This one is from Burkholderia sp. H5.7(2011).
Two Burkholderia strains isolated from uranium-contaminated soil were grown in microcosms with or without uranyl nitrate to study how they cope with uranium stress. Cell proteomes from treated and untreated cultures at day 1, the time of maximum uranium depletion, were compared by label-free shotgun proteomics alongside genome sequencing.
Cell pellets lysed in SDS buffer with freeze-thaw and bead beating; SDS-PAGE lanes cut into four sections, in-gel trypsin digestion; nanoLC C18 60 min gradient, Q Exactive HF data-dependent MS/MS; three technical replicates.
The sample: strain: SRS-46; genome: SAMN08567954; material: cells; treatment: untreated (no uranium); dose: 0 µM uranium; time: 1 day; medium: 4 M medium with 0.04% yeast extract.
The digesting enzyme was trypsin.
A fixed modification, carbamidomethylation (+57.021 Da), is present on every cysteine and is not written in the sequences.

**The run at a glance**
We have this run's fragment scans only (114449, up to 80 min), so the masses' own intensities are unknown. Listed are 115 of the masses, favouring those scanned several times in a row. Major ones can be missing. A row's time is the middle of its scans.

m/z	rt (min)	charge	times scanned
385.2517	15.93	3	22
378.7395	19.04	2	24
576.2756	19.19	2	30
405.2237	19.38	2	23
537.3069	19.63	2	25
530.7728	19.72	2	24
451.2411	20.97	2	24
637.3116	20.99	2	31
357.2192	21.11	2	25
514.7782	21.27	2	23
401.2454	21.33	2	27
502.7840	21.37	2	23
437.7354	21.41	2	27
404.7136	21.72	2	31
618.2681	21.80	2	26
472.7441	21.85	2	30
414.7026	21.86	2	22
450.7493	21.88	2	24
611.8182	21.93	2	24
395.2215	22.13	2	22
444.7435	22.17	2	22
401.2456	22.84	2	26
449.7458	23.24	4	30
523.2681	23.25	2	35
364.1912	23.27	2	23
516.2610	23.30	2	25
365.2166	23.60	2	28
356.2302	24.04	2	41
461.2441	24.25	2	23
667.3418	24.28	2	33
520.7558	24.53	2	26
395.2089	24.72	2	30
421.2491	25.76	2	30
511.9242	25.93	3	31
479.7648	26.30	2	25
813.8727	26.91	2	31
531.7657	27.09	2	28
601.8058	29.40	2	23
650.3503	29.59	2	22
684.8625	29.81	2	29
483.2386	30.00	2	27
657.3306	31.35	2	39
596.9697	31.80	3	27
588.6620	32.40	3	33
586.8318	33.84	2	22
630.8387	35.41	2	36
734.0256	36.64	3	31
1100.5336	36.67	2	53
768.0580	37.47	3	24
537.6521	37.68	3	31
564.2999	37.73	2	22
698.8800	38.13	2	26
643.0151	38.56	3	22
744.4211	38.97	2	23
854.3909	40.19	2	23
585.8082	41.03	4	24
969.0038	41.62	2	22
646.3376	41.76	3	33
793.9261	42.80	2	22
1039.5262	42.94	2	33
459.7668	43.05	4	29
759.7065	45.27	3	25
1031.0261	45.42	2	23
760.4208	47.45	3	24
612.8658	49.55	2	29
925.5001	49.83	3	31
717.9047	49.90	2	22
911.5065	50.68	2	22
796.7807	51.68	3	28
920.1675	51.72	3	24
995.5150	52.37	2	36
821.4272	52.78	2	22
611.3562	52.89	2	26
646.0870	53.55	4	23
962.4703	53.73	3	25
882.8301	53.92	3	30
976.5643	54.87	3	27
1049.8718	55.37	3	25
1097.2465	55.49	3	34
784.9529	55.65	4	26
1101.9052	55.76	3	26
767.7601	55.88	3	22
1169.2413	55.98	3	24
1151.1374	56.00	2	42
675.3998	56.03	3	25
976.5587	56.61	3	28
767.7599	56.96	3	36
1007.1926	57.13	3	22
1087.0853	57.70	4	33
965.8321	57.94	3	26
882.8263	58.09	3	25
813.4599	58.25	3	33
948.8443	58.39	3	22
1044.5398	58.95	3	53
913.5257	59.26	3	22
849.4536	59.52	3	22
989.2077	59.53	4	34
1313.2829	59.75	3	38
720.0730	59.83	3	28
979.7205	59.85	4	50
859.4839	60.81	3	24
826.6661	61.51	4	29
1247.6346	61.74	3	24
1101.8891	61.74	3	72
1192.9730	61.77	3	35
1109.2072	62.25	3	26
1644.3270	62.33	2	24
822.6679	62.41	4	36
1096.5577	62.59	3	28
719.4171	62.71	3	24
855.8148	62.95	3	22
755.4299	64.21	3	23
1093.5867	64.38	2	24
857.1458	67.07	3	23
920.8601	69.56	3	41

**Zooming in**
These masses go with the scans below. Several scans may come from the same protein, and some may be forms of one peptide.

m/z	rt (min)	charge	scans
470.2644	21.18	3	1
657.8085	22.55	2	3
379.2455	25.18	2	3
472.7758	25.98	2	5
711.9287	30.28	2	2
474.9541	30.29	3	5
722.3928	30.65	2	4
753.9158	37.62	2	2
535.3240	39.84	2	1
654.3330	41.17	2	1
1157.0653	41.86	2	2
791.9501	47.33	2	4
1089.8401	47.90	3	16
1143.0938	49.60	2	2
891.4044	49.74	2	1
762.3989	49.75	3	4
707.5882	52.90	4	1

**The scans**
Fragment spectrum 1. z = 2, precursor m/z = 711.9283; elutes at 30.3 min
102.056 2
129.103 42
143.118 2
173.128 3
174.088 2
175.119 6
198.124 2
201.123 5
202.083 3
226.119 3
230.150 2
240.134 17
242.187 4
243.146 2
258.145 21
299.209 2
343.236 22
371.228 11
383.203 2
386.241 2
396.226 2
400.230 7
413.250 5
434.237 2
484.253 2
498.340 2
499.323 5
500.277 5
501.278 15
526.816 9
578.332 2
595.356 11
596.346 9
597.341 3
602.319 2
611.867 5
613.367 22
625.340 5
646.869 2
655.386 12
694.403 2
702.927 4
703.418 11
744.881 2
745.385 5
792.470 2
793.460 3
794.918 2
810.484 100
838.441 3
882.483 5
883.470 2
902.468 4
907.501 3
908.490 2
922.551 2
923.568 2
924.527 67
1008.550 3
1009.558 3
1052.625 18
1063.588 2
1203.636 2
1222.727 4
Peaks accounted for: y1 +R at 175.119, y4 +GPA at 400.230, y5 +T at 501.278, y8 +PVI at 810.484, y9 +N at 924.527, y10 +K at 1052.625, y10 2+ at 526.816, y12 +GL at 1222.727, y12 2+ at 611.867, y13 2+ +S at 655.386, b2 +IS at 201.123, b3 +G at 258.145, b4 +L at 371.228, b5 +K at 499.323, b6 +N at 613.367, y4-NH3 at 383.203, y5-NH3 at 484.253, y6-NH3 at 597.341, y8-NH3 at 793.460, y9-NH3 at 907.501, y13-NH3 2+ at 646.869, b3-H2O at 240.134, b6-H2O at 595.356, b6-NH3 at 596.346, a2 at 173.128, a3 at 230.150, a4 at 343.236, precursor-NH3 2+ at 703.418, int(GPA) at 226.119, int(LK) at 242.187, int(KN) at 243.146, int(GLK) at 299.209, int(SGLK) at 386.241, int(GLKN) at 413.250
Rank 1: ISGLKNPVITGPAR
Confidence in the match: 99%
Protein: Dihydroxy-acid dehydratase (ilvD, A0A1R1JF72, Burkholderia ubonensis)

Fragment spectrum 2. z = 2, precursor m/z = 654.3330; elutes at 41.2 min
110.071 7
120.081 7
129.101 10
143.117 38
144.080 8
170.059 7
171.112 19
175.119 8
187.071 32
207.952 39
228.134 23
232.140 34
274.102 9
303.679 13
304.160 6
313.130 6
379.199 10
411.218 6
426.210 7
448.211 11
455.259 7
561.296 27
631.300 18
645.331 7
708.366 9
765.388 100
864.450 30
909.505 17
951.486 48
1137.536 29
Peaks accounted for: y1 +R at 175.119, y2 +G at 232.140, y4 +TD at 448.211, y5 +I at 561.296, y6 +F at 708.366, y7 +G at 765.388, y8 +V at 864.450, y9 +S at 951.486, y11 +GE at 1137.536, b2 +GL at 171.112, b3 +G at 228.134, a2 at 143.117, precursor-H2O 2+ at 645.331, int(GE) at 187.071, int(GES) at 274.102, imm(F) at 120.081
Rank 1: GLGESVGFITDGR
Confidence in the match: 99%
Protein: Dihydroxy-acid dehydratase (ilvD, A0A1R1JF72, Burkholderia ubonensis)

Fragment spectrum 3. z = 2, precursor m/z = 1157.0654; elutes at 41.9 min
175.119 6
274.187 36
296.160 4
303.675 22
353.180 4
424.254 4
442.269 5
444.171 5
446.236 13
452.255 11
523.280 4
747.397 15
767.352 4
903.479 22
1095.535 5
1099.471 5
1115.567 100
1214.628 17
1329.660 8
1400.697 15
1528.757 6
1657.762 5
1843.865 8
Peaks accounted for: y1 +R at 175.119, y2 +V at 274.187, y4 +GD at 446.236, y7 +TTV at 747.397, y9 +GV at 903.479, y11 +PD at 1115.567, y12 +V at 1214.628, y13 +D at 1329.660, y14 +A at 1400.697, y15 +Q at 1528.757, y18 +ADE at 1843.865, b3-H2O at 296.160, b4-H2O at 353.180, b6-H2O at 523.280, b8-H2O at 767.352, int(ADEQ) at 444.171
Rank 1: EALGVADEQADVPDGVTTVGDVR
Confidence in the match: 99%
Protein: Molybdopterin synthase sulfur carrier subunit (VL15_16550, A0A0J5WP47, Burkholderia cepacia)

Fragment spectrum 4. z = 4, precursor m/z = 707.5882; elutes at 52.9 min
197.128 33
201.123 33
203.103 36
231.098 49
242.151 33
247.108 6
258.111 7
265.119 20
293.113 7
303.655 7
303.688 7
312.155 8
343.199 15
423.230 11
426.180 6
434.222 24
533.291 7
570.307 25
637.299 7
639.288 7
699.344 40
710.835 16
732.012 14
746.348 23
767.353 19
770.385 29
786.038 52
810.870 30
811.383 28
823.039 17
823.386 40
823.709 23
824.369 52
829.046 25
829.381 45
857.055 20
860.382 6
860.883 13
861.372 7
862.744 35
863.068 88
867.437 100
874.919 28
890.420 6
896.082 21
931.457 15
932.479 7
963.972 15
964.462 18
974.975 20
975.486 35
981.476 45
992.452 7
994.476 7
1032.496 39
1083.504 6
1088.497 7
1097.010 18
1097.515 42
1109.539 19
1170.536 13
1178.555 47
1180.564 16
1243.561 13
Peaks accounted for: -
Rank 1: not identified

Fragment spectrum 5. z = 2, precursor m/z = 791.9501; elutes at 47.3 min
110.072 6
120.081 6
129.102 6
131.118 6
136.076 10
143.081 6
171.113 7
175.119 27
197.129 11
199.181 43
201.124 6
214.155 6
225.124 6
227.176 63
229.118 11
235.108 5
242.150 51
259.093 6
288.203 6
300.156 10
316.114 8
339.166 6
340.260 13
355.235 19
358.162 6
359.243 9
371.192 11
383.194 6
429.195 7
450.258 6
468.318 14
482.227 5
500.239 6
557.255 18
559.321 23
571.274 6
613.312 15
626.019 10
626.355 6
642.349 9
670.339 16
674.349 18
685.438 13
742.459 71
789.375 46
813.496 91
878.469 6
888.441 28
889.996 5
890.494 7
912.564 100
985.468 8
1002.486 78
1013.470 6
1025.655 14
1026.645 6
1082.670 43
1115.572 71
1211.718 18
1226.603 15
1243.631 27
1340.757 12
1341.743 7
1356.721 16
Peaks accounted for: y1 +R at 175.119, y3 +LA at 359.243, y5 +AE at 559.321, y6 +D at 674.349, y7 +D at 789.375, y8 +V at 888.441, y9 +N at 1002.486, y10 +L at 1115.572, y11 +Q at 1243.631, y12 +L at 1356.721, b2 +LL at 227.176, b3 +L at 340.260, b4 +Q at 468.318, y9-NH3 at 985.468, y11-NH3 at 1226.603, y11-H2O 2+ at 613.312, a2 at 199.181, int(LQ-CO) at 214.155, int(LQ) at 242.150, int(DAE) at 316.114, int(LLQ) at 355.235
Rank 1: LLLQLNVDDAELAR
Confidence in the match: 99%
Protein: Dihydroxy-acid dehydratase (ilvD, A0A1R1JF72, Burkholderia ubonensis)

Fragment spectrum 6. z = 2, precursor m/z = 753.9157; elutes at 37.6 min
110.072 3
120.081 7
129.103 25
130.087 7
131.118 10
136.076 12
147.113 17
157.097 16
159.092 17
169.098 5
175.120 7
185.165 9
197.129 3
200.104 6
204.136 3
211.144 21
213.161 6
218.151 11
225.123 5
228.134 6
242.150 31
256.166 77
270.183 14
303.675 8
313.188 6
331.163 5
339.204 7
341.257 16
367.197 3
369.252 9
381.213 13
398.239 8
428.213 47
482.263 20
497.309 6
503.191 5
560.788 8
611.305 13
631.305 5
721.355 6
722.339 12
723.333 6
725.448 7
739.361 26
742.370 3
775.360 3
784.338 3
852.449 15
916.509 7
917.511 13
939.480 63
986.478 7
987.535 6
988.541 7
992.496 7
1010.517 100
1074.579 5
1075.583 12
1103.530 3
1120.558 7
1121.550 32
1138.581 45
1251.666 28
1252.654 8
Peaks accounted for: y1 +K at 147.113, y2 +A at 218.151, y3 +Y at 381.213, y4 +T at 482.263, y5 +E at 611.305, y6 +Q at 739.361, y7 +I at 852.449, y8 +S at 939.480, y9 +A at 1010.517, y10 +Q at 1138.581, y11 +L at 1251.666, b2 +VG at 157.097, b3 +V at 256.166, b4 +L at 369.252, b5 +Q at 497.309, y1-NH3 at 130.087, y6-H2O at 721.355, y6-NH3 at 722.339, y9-H2O at 992.496, y10-H2O at 1120.558, y10-NH3 at 1121.550, y10-H2O 2+ at 560.788, a2 at 129.103, a4 at 341.257, int(VL-CO) at 185.165, int(QA) at 200.104, int(VL) at 213.161, int(LQ) at 242.150, int(GVL) at 270.183, int(LQA) at 313.188, int(GVLQ) at 398.239, imm(Y) at 136.076
Rank 1: VGVLQASIQETYAK
Confidence in the match: 99%
Protein: ABC transporter substrate-binding protein (VL15_19385, A0A0J5WRH0, Burkholderia cepacia)

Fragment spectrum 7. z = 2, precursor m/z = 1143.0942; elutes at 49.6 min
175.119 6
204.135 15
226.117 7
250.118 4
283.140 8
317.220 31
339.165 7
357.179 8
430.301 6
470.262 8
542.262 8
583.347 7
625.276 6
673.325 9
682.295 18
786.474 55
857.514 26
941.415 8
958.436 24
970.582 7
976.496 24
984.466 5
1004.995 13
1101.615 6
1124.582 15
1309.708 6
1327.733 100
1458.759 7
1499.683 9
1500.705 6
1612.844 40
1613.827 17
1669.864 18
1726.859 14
Peaks accounted for: y2 +GK at 204.135, y3 +I at 317.220, y4 +I at 430.301, y8 at 786.474, y9 +A at 857.514, y10 +L at 970.582, y11 +M at 1101.615, y13 +PE at 1327.733, y14 +M at 1458.759, y16 +PG at 1612.844, y17 +G at 1669.864, y18 +G at 1726.859, y20 2+ +PQ at 976.496, y21 2+ +G at 1004.995, b7 at 673.325, b10 +PGM at 958.436, b15 at 1499.683, y13-H2O at 1309.708, b5-NH3 at 542.262, b10-NH3 at 941.415, int(PQ) at 226.117, int(GPQ) at 283.140
Rank 1: YLGPQGGPGMPEMLAPTSAIIGK
Confidence in the match: 99%
Protein: Dihydroxy-acid dehydratase (ilvD, A0A1R1JF72, Burkholderia ubonensis)

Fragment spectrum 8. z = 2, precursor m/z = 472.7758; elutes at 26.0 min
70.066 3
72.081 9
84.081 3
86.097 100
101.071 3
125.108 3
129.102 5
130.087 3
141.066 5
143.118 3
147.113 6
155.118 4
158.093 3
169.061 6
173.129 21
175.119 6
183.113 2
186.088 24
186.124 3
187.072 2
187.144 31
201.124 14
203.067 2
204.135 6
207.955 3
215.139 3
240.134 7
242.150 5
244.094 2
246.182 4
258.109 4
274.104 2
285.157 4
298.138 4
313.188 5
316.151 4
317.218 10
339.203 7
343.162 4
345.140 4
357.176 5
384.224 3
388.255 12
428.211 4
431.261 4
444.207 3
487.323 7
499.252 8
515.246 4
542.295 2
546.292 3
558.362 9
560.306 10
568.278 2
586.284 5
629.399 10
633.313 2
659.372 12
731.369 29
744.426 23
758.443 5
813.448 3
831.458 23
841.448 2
Peaks accounted for: y1 +K at 147.113, y2 +V at 246.182, y3 +A at 317.218, y4 +A at 388.255, y5 +V at 487.323, y6 +A at 558.362, y7 +A at 629.399, y8 +D at 744.426, y9 +S at 831.458, b2 +LS at 201.124, b3 +D at 316.151, y1-H2O at 129.102, y1-NH3 at 130.087, y9-H2O at 813.448, b2-H2O at 183.113, b3-H2O at 298.138, a2 at 173.129, int(DA) at 187.072, int(SD) at 203.067, int(AAV) at 242.150, int(DAA) at 258.109, int(SDA) at 274.104, int(AAVA) at 313.188, int(SDAA) at 345.140, int(DAAV) at 357.176, imm(V) at 72.081, imm(K-NH3) at 84.081, imm(L/I) at 86.097
Rank 1: LSDAAVAAVK
Confidence in the match: 99%
Protein: Dihydroxy-acid dehydratase (ilvD, A0A1R1JF72, Burkholderia ubonensis)

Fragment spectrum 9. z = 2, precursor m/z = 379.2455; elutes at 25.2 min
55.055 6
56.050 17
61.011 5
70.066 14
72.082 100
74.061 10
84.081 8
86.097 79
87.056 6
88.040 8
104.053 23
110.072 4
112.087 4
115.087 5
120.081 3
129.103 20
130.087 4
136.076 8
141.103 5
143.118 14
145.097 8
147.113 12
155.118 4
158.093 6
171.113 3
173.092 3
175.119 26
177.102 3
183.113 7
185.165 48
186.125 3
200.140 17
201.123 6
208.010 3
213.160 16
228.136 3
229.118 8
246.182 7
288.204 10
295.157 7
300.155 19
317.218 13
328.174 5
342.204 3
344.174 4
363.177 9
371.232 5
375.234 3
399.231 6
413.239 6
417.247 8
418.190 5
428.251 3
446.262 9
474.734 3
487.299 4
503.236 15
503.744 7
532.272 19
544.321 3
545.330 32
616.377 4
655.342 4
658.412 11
Peaks accounted for: y1 +K at 147.113, y2 +V at 246.182, y3 +A at 317.218, y4 +E at 446.262, y5 +V at 545.330, y6 +L at 658.412, b2 +VL at 213.160, y1-H2O at 129.103, y1-NH3 at 130.087, y4-H2O at 428.251, a2 at 185.165, int(AV-CO) at 143.118, int(AV) at 171.113, int(VE-CO) at 201.123, int(VE) at 229.118, int(VEA) at 300.155, int(LVE) at 342.204, int(LVEA) at 413.239, imm(V) at 72.082, imm(K-NH3) at 84.081, imm(L/I) at 86.097
Rank 1: VLVEAVK
Confidence in the match: 95%
Protein: Dihydroxy-acid dehydratase (ilvD, A0A1R1JF72, Burkholderia ubonensis)

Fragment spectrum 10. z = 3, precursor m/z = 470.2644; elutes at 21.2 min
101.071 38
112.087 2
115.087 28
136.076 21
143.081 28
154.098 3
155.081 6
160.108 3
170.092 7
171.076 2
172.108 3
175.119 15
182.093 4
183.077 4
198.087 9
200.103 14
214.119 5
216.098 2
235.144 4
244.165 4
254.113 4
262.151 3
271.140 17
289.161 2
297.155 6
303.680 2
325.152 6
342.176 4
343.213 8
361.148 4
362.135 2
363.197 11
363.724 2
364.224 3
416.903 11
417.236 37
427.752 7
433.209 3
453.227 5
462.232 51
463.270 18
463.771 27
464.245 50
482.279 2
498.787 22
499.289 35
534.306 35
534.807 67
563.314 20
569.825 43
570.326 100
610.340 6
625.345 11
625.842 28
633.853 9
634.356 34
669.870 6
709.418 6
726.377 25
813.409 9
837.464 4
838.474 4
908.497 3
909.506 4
Peaks accounted for: -
Rank 1: unidentified

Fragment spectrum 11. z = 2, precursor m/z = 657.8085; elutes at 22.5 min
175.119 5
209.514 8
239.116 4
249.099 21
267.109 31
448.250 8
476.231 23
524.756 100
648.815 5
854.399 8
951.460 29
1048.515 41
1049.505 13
Peaks accounted for: y1 +R at 175.119, y7 at 951.460, y7 2+ at 476.231, y8 +P at 1048.515, y8 2+ at 524.756, b2 +EH at 267.109, b2-H2O at 249.099, a2 at 239.116
Rank 1: EHPHYQPNHR
Confidence in the match: 45%

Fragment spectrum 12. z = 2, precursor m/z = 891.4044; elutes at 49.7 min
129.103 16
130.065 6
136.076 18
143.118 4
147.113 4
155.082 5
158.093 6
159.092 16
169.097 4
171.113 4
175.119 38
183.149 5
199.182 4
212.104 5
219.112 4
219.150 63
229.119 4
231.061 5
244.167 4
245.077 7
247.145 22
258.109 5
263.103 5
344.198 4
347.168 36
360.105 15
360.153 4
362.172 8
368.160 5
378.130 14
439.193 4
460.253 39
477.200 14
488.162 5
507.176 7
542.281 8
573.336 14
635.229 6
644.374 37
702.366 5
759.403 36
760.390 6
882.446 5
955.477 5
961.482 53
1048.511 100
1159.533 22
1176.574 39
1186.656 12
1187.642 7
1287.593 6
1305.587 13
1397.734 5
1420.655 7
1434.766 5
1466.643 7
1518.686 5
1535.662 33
Peaks accounted for: y1 +R at 175.119, y3 +GD at 347.168, y4 +L at 460.253, y5 +I at 573.336, y6 +A at 644.374, y7 +D at 759.403, y9 +AM at 961.482, y10 +S at 1048.511, y11 +Q at 1176.574, y14 +DDE at 1535.662, b2 +VF at 247.145, b3 +D at 362.172, b4 +D at 477.200, y1-NH3 at 158.093, y12-H2O at 1287.593, a2 at 219.150, int(LG-CO) at 143.118, int(LG) at 171.113, int(DD) at 231.061, int(DE) at 245.077, int(EQ) at 258.109, int(FD) at 263.103, int(DDE) at 360.105, int(FDD) at 378.130, int(DDEQ) at 488.162, int(FDDE) at 507.176
Rank 1: VFDDEQSAMDAILGDR
Confidence in the match: 99%
Protein: Dihydroxy-acid dehydratase (ilvD, A0A1R1JF72, Burkholderia ubonensis)

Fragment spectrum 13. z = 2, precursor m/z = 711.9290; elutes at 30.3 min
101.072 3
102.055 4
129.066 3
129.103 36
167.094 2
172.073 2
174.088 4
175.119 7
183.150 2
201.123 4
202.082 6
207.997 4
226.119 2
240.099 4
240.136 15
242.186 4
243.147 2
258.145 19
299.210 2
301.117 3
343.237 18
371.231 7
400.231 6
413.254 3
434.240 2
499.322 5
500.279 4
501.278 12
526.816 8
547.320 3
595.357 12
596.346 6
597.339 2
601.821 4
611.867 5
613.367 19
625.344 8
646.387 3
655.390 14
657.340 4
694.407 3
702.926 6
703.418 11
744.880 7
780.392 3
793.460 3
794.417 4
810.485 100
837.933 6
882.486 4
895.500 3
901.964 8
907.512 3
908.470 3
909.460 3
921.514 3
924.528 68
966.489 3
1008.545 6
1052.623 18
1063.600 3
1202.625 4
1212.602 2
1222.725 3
Same precursor as scan 1 and at about the same time. Shared peaks include that scan's y5, y8, y9, y10, y10 2+, y12, y12 2+ and y13 2+.
Peaks accounted for: y1 +R at 175.119, y4 +GPA at 400.231, y5 +T at 501.278, y8 +PVI at 810.485, y9 +N at 924.528, y10 +K at 1052.623, y10 2+ at 526.816, y12 +GL at 1222.725, y12 2+ at 611.867, y13 2+ +S at 655.390, b2 +IS at 201.123, b3 +G at 258.145, b4 +L at 371.231, b5 +K at 499.322, b6 +N at 613.367, y6-NH3 at 597.339, y8-NH3 at 793.460, b3-H2O at 240.136, b6-H2O at 595.357, b6-NH3 at 596.346, a4 at 343.237, precursor-H2O 2+ at 702.926, precursor-NH3 2+ at 703.418, int(GPA) at 226.119, int(LK) at 242.186, int(KN) at 243.147, int(GLK) at 299.210, int(GLKN) at 413.254
Rank 1: ISGLKNPVITGPAR
Confidence in the match: 99%
Protein: Dihydroxy-acid dehydratase (ilvD, A0A1R1JF72, Burkholderia ubonensis)

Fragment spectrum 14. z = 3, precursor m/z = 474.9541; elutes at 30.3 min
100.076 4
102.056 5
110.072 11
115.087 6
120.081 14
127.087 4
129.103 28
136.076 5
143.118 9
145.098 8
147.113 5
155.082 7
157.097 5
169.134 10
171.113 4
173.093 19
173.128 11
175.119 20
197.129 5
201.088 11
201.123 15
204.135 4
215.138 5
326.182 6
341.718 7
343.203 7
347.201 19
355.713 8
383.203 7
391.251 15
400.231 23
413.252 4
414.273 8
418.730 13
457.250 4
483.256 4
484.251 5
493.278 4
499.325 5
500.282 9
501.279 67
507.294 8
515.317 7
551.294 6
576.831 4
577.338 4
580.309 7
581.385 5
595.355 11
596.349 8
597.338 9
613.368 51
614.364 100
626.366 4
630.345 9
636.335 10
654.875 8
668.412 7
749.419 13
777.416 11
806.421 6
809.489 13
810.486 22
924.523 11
Same neutral mass as scan 1, in a different charge state and at about the same time. Shared peaks include scan 1's b2, b5, b6, y1, y4, y5, y8 and y9.
Peaks accounted for: y1 +R at 175.119, y4 +GPA at 400.231, y5 +T at 501.279, y6 +I at 614.364, y8 +PV at 810.486, y9 +N at 924.523, b2 +IS at 201.123, b5 +GLK at 499.325, b6 +N at 613.368, b7 2+ +P at 355.713, b8 +V at 809.489, y3-NH3 at 326.182, y4-NH3 at 383.203, y5-NH3 at 484.251, y6-NH3 at 597.338, b6-H2O at 595.355, b7-NH3 2+ at 347.201, a2 at 173.128, int(GP-CO) at 127.087, int(GL-CO) at 143.118, int(GP) at 155.082, int(PV-CO) at 169.134, int(GL) at 171.113, int(PV) at 197.129, int(IT) at 215.138, int(GLKN) at 413.252
Rank 1: ISGLKNPVITGPAR
Confidence in the match: 99%
Protein: Dihydroxy-acid dehydratase (ilvD, A0A1R1JF72, Burkholderia ubonensis)

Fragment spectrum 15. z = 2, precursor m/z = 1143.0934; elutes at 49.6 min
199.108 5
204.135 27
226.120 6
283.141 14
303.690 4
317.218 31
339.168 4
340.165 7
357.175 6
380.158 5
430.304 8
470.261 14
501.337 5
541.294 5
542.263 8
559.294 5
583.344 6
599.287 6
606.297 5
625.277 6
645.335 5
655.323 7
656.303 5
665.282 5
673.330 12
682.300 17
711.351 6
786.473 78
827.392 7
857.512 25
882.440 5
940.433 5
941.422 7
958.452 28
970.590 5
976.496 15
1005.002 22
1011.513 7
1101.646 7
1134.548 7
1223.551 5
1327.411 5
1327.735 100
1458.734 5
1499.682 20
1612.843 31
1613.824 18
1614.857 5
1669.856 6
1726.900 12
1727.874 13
The same precursor as scan 7 and at about the same time. The peaks in common include scan 7's y8, y9, y10, y13, y16, y17, y20 2+ and y21 2+.
Peaks accounted for: y2 +GK at 204.135, y3 +I at 317.218, y4 +I at 430.304, y5 +A at 501.337, y8 +PTS at 786.473, y9 +A at 857.512, y10 +L at 970.590, y11 +M at 1101.646, y13 +PE at 1327.735, y16 +PGM at 1612.843, y17 +G at 1669.856, y18 +G at 1726.900, y20 2+ +PQ at 976.496, y21 2+ +G at 1005.002, b5 at 559.294, b7 +GG at 673.330, b9 +PG at 827.392, b10 +M at 958.452, b15 at 1499.682, b5-NH3 at 542.263, b6-NH3 at 599.287, b7-H2O at 655.323, b7-NH3 at 656.303, b10-H2O at 940.433, b10-NH3 at 941.422, a7 at 645.335, int(PT) at 199.108, int(PQ) at 226.120, int(GPQ) at 283.141, int(APTS) at 357.175, int(PTSAI) at 470.261, int(PTSAII) at 583.344
Rank 1: YLGPQGGPGMPEMLAPTSAIIGK
Confidence in the match: 99%
Protein: Dihydroxy-acid dehydratase (ilvD, A0A1R1JF72, Burkholderia ubonensis)

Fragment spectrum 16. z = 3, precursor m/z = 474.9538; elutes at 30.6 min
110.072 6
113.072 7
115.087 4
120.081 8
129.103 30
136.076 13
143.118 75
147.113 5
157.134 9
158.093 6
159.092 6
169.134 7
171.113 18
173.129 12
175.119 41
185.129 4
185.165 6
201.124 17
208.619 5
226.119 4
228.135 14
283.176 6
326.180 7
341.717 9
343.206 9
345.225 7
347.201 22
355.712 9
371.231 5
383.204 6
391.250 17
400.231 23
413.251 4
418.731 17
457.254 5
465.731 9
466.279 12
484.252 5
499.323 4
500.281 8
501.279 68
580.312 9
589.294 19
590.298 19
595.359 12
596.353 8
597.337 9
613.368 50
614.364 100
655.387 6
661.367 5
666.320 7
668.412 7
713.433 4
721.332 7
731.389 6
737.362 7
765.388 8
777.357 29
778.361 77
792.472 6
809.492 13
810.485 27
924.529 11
Same precursor as scan 14 and at about the same time. Shared peaks include that scan's b7 2+, b8, y1, y4, y5, y6, y8 and y9.
Peaks accounted for: y1 +R at 175.119, y3 +PA at 343.206, y4 +G at 400.231, y5 +T at 501.279, y6 +I at 614.364, y7 +V at 713.433, y8 +P at 810.485, y9 +N at 924.529, y13 2+ at 655.387, b2 +IS at 201.124, b4 +GL at 371.231, b5 +K at 499.323, b6 +N at 613.368, b7 2+ +P at 355.712, b8 +V at 809.492, y1-NH3 at 158.093, y3-NH3 at 326.180, y4-NH3 at 383.204, y5-NH3 at 484.252, y6-H2O at 596.353, y6-NH3 at 597.337, b6-H2O at 595.359, b7-NH3 2+ at 347.201, a2 at 173.129, int(GL-CO) at 143.118, int(GL) at 171.113, int(GPA) at 226.119, int(GLKN) at 413.251
Rank 1: ISGLKNPVITGPAR
Confidence in the match: 99%
Protein: Dihydroxy-acid dehydratase (ilvD, A0A1R1JF72, Burkholderia ubonensis)

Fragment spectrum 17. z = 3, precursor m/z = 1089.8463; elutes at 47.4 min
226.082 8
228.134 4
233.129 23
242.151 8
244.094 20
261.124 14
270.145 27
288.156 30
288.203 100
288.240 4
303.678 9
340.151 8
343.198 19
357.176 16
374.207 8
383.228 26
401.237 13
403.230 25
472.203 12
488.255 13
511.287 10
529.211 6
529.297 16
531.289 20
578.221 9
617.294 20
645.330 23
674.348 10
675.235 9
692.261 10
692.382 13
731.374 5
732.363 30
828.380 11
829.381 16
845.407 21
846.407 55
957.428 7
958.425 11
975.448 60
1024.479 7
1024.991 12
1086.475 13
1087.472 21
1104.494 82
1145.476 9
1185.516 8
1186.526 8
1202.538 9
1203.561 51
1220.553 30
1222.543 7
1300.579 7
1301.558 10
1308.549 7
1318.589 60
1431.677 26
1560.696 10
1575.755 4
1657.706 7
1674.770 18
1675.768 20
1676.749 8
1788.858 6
Peaks accounted for: -
Rank 1: no confident match

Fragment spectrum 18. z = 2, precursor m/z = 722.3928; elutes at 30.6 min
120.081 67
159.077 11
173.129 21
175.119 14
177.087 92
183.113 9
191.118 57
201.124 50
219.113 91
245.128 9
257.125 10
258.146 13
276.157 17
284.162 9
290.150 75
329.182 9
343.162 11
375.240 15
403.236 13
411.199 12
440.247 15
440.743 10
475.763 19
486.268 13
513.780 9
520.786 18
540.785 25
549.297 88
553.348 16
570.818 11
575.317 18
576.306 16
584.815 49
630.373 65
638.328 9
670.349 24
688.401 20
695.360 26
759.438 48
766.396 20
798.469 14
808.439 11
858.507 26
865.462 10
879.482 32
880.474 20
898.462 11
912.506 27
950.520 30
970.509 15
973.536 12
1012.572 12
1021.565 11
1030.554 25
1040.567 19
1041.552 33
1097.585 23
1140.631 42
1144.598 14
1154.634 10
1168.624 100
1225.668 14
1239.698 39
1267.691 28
Peaks accounted for: y2 +TG at 177.087, y3 +V at 276.157, y10 at 970.509, y11 +A at 1041.552, y12 +L at 1154.634, y13 +A at 1225.668, b2 +FA at 219.113, b3 +A at 290.150, b4 +L at 403.236, b6 +AR at 630.373, b8 +PA at 798.469, b9 +N at 912.506, b10 +Q at 1040.567, b10 2+ at 520.786, b11 +G at 1097.585, b11 2+ at 549.297, b12 +A at 1168.624, b12 2+ at 584.815, b13 +V at 1267.691, y2-H2O at 159.077, y3-H2O at 258.146, y4-H2O at 329.182, b11-NH3 2+ at 540.785, b12-NH3 2+ at 576.306, a2 at 191.118, a4 at 375.240, a10 at 1012.572, a12 at 1140.631, a13 at 1239.698, int(QGA) at 257.125, int(PANQ) at 411.199, imm(F) at 120.081
Rank 1: FAALARPANQGAVTG
Confidence in the match: 99%
Protein: Dihydroxy-acid dehydratase (ilvD, A0A1R1JF72, Burkholderia ubonensis)
Apparently also in the isolation window: LSTNGDVALNNTVK/2 at m/z 723.39, with b2 at 201.124, y5 at 575.317, y6 at 688.401, y7 at 759.438, y8 at 858.507, y9 at 973.536, y10 at 1030.554, y11 at 1144.598

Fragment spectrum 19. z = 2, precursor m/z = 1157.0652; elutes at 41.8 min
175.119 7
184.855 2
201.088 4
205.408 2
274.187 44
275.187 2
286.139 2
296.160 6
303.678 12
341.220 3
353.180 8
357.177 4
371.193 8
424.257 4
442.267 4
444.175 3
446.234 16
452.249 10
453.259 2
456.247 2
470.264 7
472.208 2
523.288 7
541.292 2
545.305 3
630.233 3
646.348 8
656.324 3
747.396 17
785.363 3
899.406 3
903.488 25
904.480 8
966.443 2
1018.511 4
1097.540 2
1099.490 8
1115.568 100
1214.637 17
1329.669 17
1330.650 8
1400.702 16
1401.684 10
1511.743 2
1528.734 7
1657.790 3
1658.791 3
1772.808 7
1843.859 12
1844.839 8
The same precursor as scan 3 and at about the same time. Recurring here: scan 3's y7, y9, y11, y12, y13, y14, y15 and y18.
Peaks accounted for: y1 +R at 175.119, y2 +V at 274.187, y4 +GD at 446.234, y5 +V at 545.305, y6 +T at 646.348, y7 +T at 747.396, y9 +GV at 903.488, y10 +D at 1018.511, y11 +P at 1115.568, y12 +V at 1214.637, y13 +D at 1329.669, y14 +A at 1400.702, y15 +Q at 1528.734, y16 +E at 1657.790, y17 +D at 1772.808, y18 +A at 1843.859, b2 +EA at 201.088, b4 +LG at 371.193, b5 +V at 470.264, b6 +A at 541.292, b7 +D at 656.324, b8 +E at 785.363, b11 +QAD at 1099.490, y11-H2O at 1097.540, y15-NH3 at 1511.743, b3-H2O at 296.160, b4-H2O at 353.180, b5-H2O at 452.249, b6-H2O at 523.288, b10-H2O at 966.443, a5 at 442.267, int(VAD) at 286.139, int(ALGV) at 341.220, int(ADEQ) at 444.175, y16 M+1 at 1658.791
Rank 1: EALGVADEQADVPDGVTTVGDVR
Confidence in the match: 99%
Protein: Molybdopterin synthase sulfur carrier subunit (VL15_16550, A0A0J5WP47, Burkholderia cepacia)

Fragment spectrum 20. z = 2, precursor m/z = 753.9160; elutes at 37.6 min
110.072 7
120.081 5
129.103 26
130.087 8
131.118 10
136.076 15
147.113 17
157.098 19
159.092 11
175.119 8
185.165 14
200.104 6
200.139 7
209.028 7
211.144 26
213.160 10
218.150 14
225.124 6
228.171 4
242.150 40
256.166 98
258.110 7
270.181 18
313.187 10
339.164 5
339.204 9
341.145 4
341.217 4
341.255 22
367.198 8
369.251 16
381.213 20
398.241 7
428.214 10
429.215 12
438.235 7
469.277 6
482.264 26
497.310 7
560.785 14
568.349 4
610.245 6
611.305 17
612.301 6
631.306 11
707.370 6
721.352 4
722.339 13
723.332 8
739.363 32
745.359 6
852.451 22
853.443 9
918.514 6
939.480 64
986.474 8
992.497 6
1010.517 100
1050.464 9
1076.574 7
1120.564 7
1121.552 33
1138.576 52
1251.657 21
Same precursor as scan 6 and at about the same time. Shared peaks include scan 6's y4, y5, y6, y7, y8, y9, y10 and y11.
Peaks accounted for: y1 +K at 147.113, y2 +A at 218.150, y3 +Y at 381.213, y4 +T at 482.264, y5 +E at 611.305, y6 +Q at 739.363, y7 +I at 852.451, y8 +S at 939.480, y9 +A at 1010.517, y10 +Q at 1138.576, y11 +L at 1251.657, b2 +VG at 157.098, b3 +V at 256.166, b4 +L at 369.251, b5 +Q at 497.310, b6 +A at 568.349, y1-NH3 at 130.087, y2-H2O at 200.139, y6-H2O at 721.352, y6-NH3 at 722.339, y10-H2O at 1120.564, y10-NH3 at 1121.552, y10-H2O 2+ at 560.785, a2 at 129.103, a3 at 228.171, a4 at 341.255, int(VL-CO) at 185.165, int(QA) at 200.104, int(VL) at 213.160, int(LQ) at 242.150, int(QE) at 258.110, int(GVL) at 270.181, int(LQA) at 313.187, int(VLQ) at 341.217, int(GVLQ) at 398.241, imm(Y) at 136.076
Rank 1: VGVLQASIQETYAK
Confidence in the match: 99%
Protein: ABC transporter substrate-binding protein (VL15_19385, A0A0J5WRH0, Burkholderia cepacia)

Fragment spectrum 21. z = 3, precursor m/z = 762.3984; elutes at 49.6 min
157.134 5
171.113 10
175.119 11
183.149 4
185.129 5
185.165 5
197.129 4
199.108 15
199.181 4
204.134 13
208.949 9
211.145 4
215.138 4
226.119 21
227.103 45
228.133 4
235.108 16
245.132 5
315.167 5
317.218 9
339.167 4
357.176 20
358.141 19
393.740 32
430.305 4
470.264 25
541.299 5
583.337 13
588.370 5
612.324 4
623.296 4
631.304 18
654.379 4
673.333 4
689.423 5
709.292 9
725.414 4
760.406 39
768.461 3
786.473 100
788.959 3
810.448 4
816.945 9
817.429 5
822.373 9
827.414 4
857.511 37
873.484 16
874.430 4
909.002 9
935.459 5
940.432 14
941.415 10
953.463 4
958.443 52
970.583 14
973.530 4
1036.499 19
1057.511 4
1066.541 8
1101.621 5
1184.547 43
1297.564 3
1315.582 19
Same neutral mass as scan 7, in a different charge state and at about the same time. Recurring here: that scan's b10, y2, y3, y4, y8, y9, y10 and y11.
Peaks accounted for: y2 +GK at 204.134, y3 +I at 317.218, y4 +I at 430.305, y6 +SA at 588.370, y7 +T at 689.423, y8 +P at 786.473, y8 2+ at 393.740, y9 +A at 857.511, y10 +L at 970.583, y11 +M at 1101.621, b7 at 673.333, b9 +PG at 827.414, b10 +M at 958.443, b12 +PE at 1184.547, b13 +M at 1315.582, y8-H2O at 768.461, b10-H2O at 940.432, b10-NH3 at 941.415, b13-H2O at 1297.564, int(LA-CO) at 157.134, int(LG) at 171.113, int(LA) at 185.129, int(PT) at 199.108, int(PQ) at 226.119, int(PE) at 227.103, int(ML) at 245.132, int(APTS) at 357.176, int(MPE) at 358.141, int(PTSAI) at 470.264
Rank 1: YLGPQGGPGMPEMLAPTSAIIGK
Confidence in the match: 99%
Protein: Dihydroxy-acid dehydratase (ilvD, A0A1R1JF72, Burkholderia ubonensis)

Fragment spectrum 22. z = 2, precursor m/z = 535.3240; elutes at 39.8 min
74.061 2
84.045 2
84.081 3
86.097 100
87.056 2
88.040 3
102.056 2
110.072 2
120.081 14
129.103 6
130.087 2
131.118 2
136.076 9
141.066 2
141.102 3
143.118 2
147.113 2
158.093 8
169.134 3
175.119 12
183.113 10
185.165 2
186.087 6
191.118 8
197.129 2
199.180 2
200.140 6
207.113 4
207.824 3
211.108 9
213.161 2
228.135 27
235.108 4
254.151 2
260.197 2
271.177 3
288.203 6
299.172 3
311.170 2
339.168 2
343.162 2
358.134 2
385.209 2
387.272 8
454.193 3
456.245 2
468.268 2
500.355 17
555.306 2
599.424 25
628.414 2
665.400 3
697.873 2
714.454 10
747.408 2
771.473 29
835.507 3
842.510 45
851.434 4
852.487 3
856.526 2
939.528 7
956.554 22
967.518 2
Peaks accounted for: y1 +R at 175.119, y2 +L at 288.203, y3 +V at 387.272, y4 +I at 500.355, y5 +V at 599.424, y6 +D at 714.454, y7 +G at 771.473, y8 +A at 842.510, y9 +N at 956.554, b2 +IN at 228.135, b3 +A at 299.172, y1-NH3 at 158.093, y9-NH3 at 939.528, b2-NH3 at 211.108, b4-NH3 at 339.168, b5-NH3 at 454.193, a2 at 200.140, a3 at 271.177, int(VI-CO) at 185.165, int(NA) at 186.087, int(VI) at 213.161, int(AGDV) at 343.162, int(NAGD) at 358.134, int(GDVI) at 385.209, imm(L/I) at 86.097, imm(N) at 87.056, imm(D) at 88.040
Rank 1: INAGDVIVLR
Confidence in the match: 99%
Protein: Dihydroxy-acid dehydratase (ilvD, A0A1R1JF72, Burkholderia ubonensis)

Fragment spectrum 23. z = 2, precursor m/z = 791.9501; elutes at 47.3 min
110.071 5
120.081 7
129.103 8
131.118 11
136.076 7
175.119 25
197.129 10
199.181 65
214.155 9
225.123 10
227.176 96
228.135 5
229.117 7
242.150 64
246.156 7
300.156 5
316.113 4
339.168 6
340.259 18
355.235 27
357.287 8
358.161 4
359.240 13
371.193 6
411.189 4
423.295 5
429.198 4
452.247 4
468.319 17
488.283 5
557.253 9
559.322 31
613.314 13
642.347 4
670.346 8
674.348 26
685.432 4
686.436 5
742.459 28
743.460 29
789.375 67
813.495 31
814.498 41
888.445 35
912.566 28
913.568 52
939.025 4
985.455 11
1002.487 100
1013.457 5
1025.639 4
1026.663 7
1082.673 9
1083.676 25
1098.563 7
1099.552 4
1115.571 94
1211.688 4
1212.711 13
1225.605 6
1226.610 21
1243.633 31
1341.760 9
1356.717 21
Same precursor as scan 5 and at about the same time. Recurring here: scan 5's y5, y6, y7, y8, y9, y10, y11 and y12.
Peaks accounted for: y1 +R at 175.119, y2 +A at 246.156, y3 +L at 359.240, y4 +E at 488.283, y5 +A at 559.322, y6 +D at 674.348, y7 +D at 789.375, y8 +V at 888.445, y9 +N at 1002.487, y10 +L at 1115.571, y11 +Q at 1243.633, y12 +L at 1356.717, b2 +LL at 227.176, b3 +L at 340.259, b4 +Q at 468.319, y9-NH3 at 985.455, y11-NH3 at 1226.610, y11-H2O 2+ at 613.314, y12-NH3 2+ at 670.346, a2 at 199.181, int(LQ-CO) at 214.155, int(LN) at 228.135, int(LQ) at 242.150, int(DAE) at 316.113, int(LLQ) at 355.235, int(DAEL) at 429.198
Rank 1: LLLQLNVDDAELAR
Confidence in the match: 99%
Protein: Dihydroxy-acid dehydratase (ilvD, A0A1R1JF72, Burkholderia ubonensis)

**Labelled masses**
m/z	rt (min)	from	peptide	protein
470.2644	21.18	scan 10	unassigned	-
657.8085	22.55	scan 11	EHPHYQPNHR (only a guess)	-
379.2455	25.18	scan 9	VLVEAVK	ilvD
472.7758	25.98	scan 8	LSDAAVAAVK	ilvD
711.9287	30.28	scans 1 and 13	ISGLKNPVITGPAR	ilvD
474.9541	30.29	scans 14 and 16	ISGLKNPVITGPAR	ilvD
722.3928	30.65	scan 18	FAALARPANQGAVTG	ilvD
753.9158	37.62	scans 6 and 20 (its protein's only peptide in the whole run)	VGVLQASIQETYAK	ABC transporter substrate-binding protein (A0A0J5WRH0) (rests on one peptide)
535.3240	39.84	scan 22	INAGDVIVLR	ilvD
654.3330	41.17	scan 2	GLGESVGFITDGR	ilvD
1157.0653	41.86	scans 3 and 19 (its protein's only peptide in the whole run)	EALGVADEQADVPDGVTTVGDVR	Molybdopterin synthase sulfur carrier subunit (A0A0J5WP47) (rests on one peptide)
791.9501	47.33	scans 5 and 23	LLLQLNVDDAELAR	ilvD
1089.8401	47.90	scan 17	unassigned	-
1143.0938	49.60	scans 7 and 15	YLGPQGGPGMPEMLAPTSAIIGK	ilvD
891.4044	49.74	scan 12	VFDDEQSAMDAILGDR	ilvD
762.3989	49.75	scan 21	YLGPQGGPGMPEMLAPTSAIIGK	ilvD
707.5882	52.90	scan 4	unassigned	-

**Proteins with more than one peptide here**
- Scans 1, 2, 5, 7, 8, 9, 12, 13, 14, 15, 16, 18, 21, 22 and 23: 9 peptides of Dihydroxy-acid dehydratase (ilvD, A0A1R1JF72, Burkholderia ubonensis). These scans cover residues 57-66, 238-244, 396-471, 510-523 and 543-557 of its 557 residues.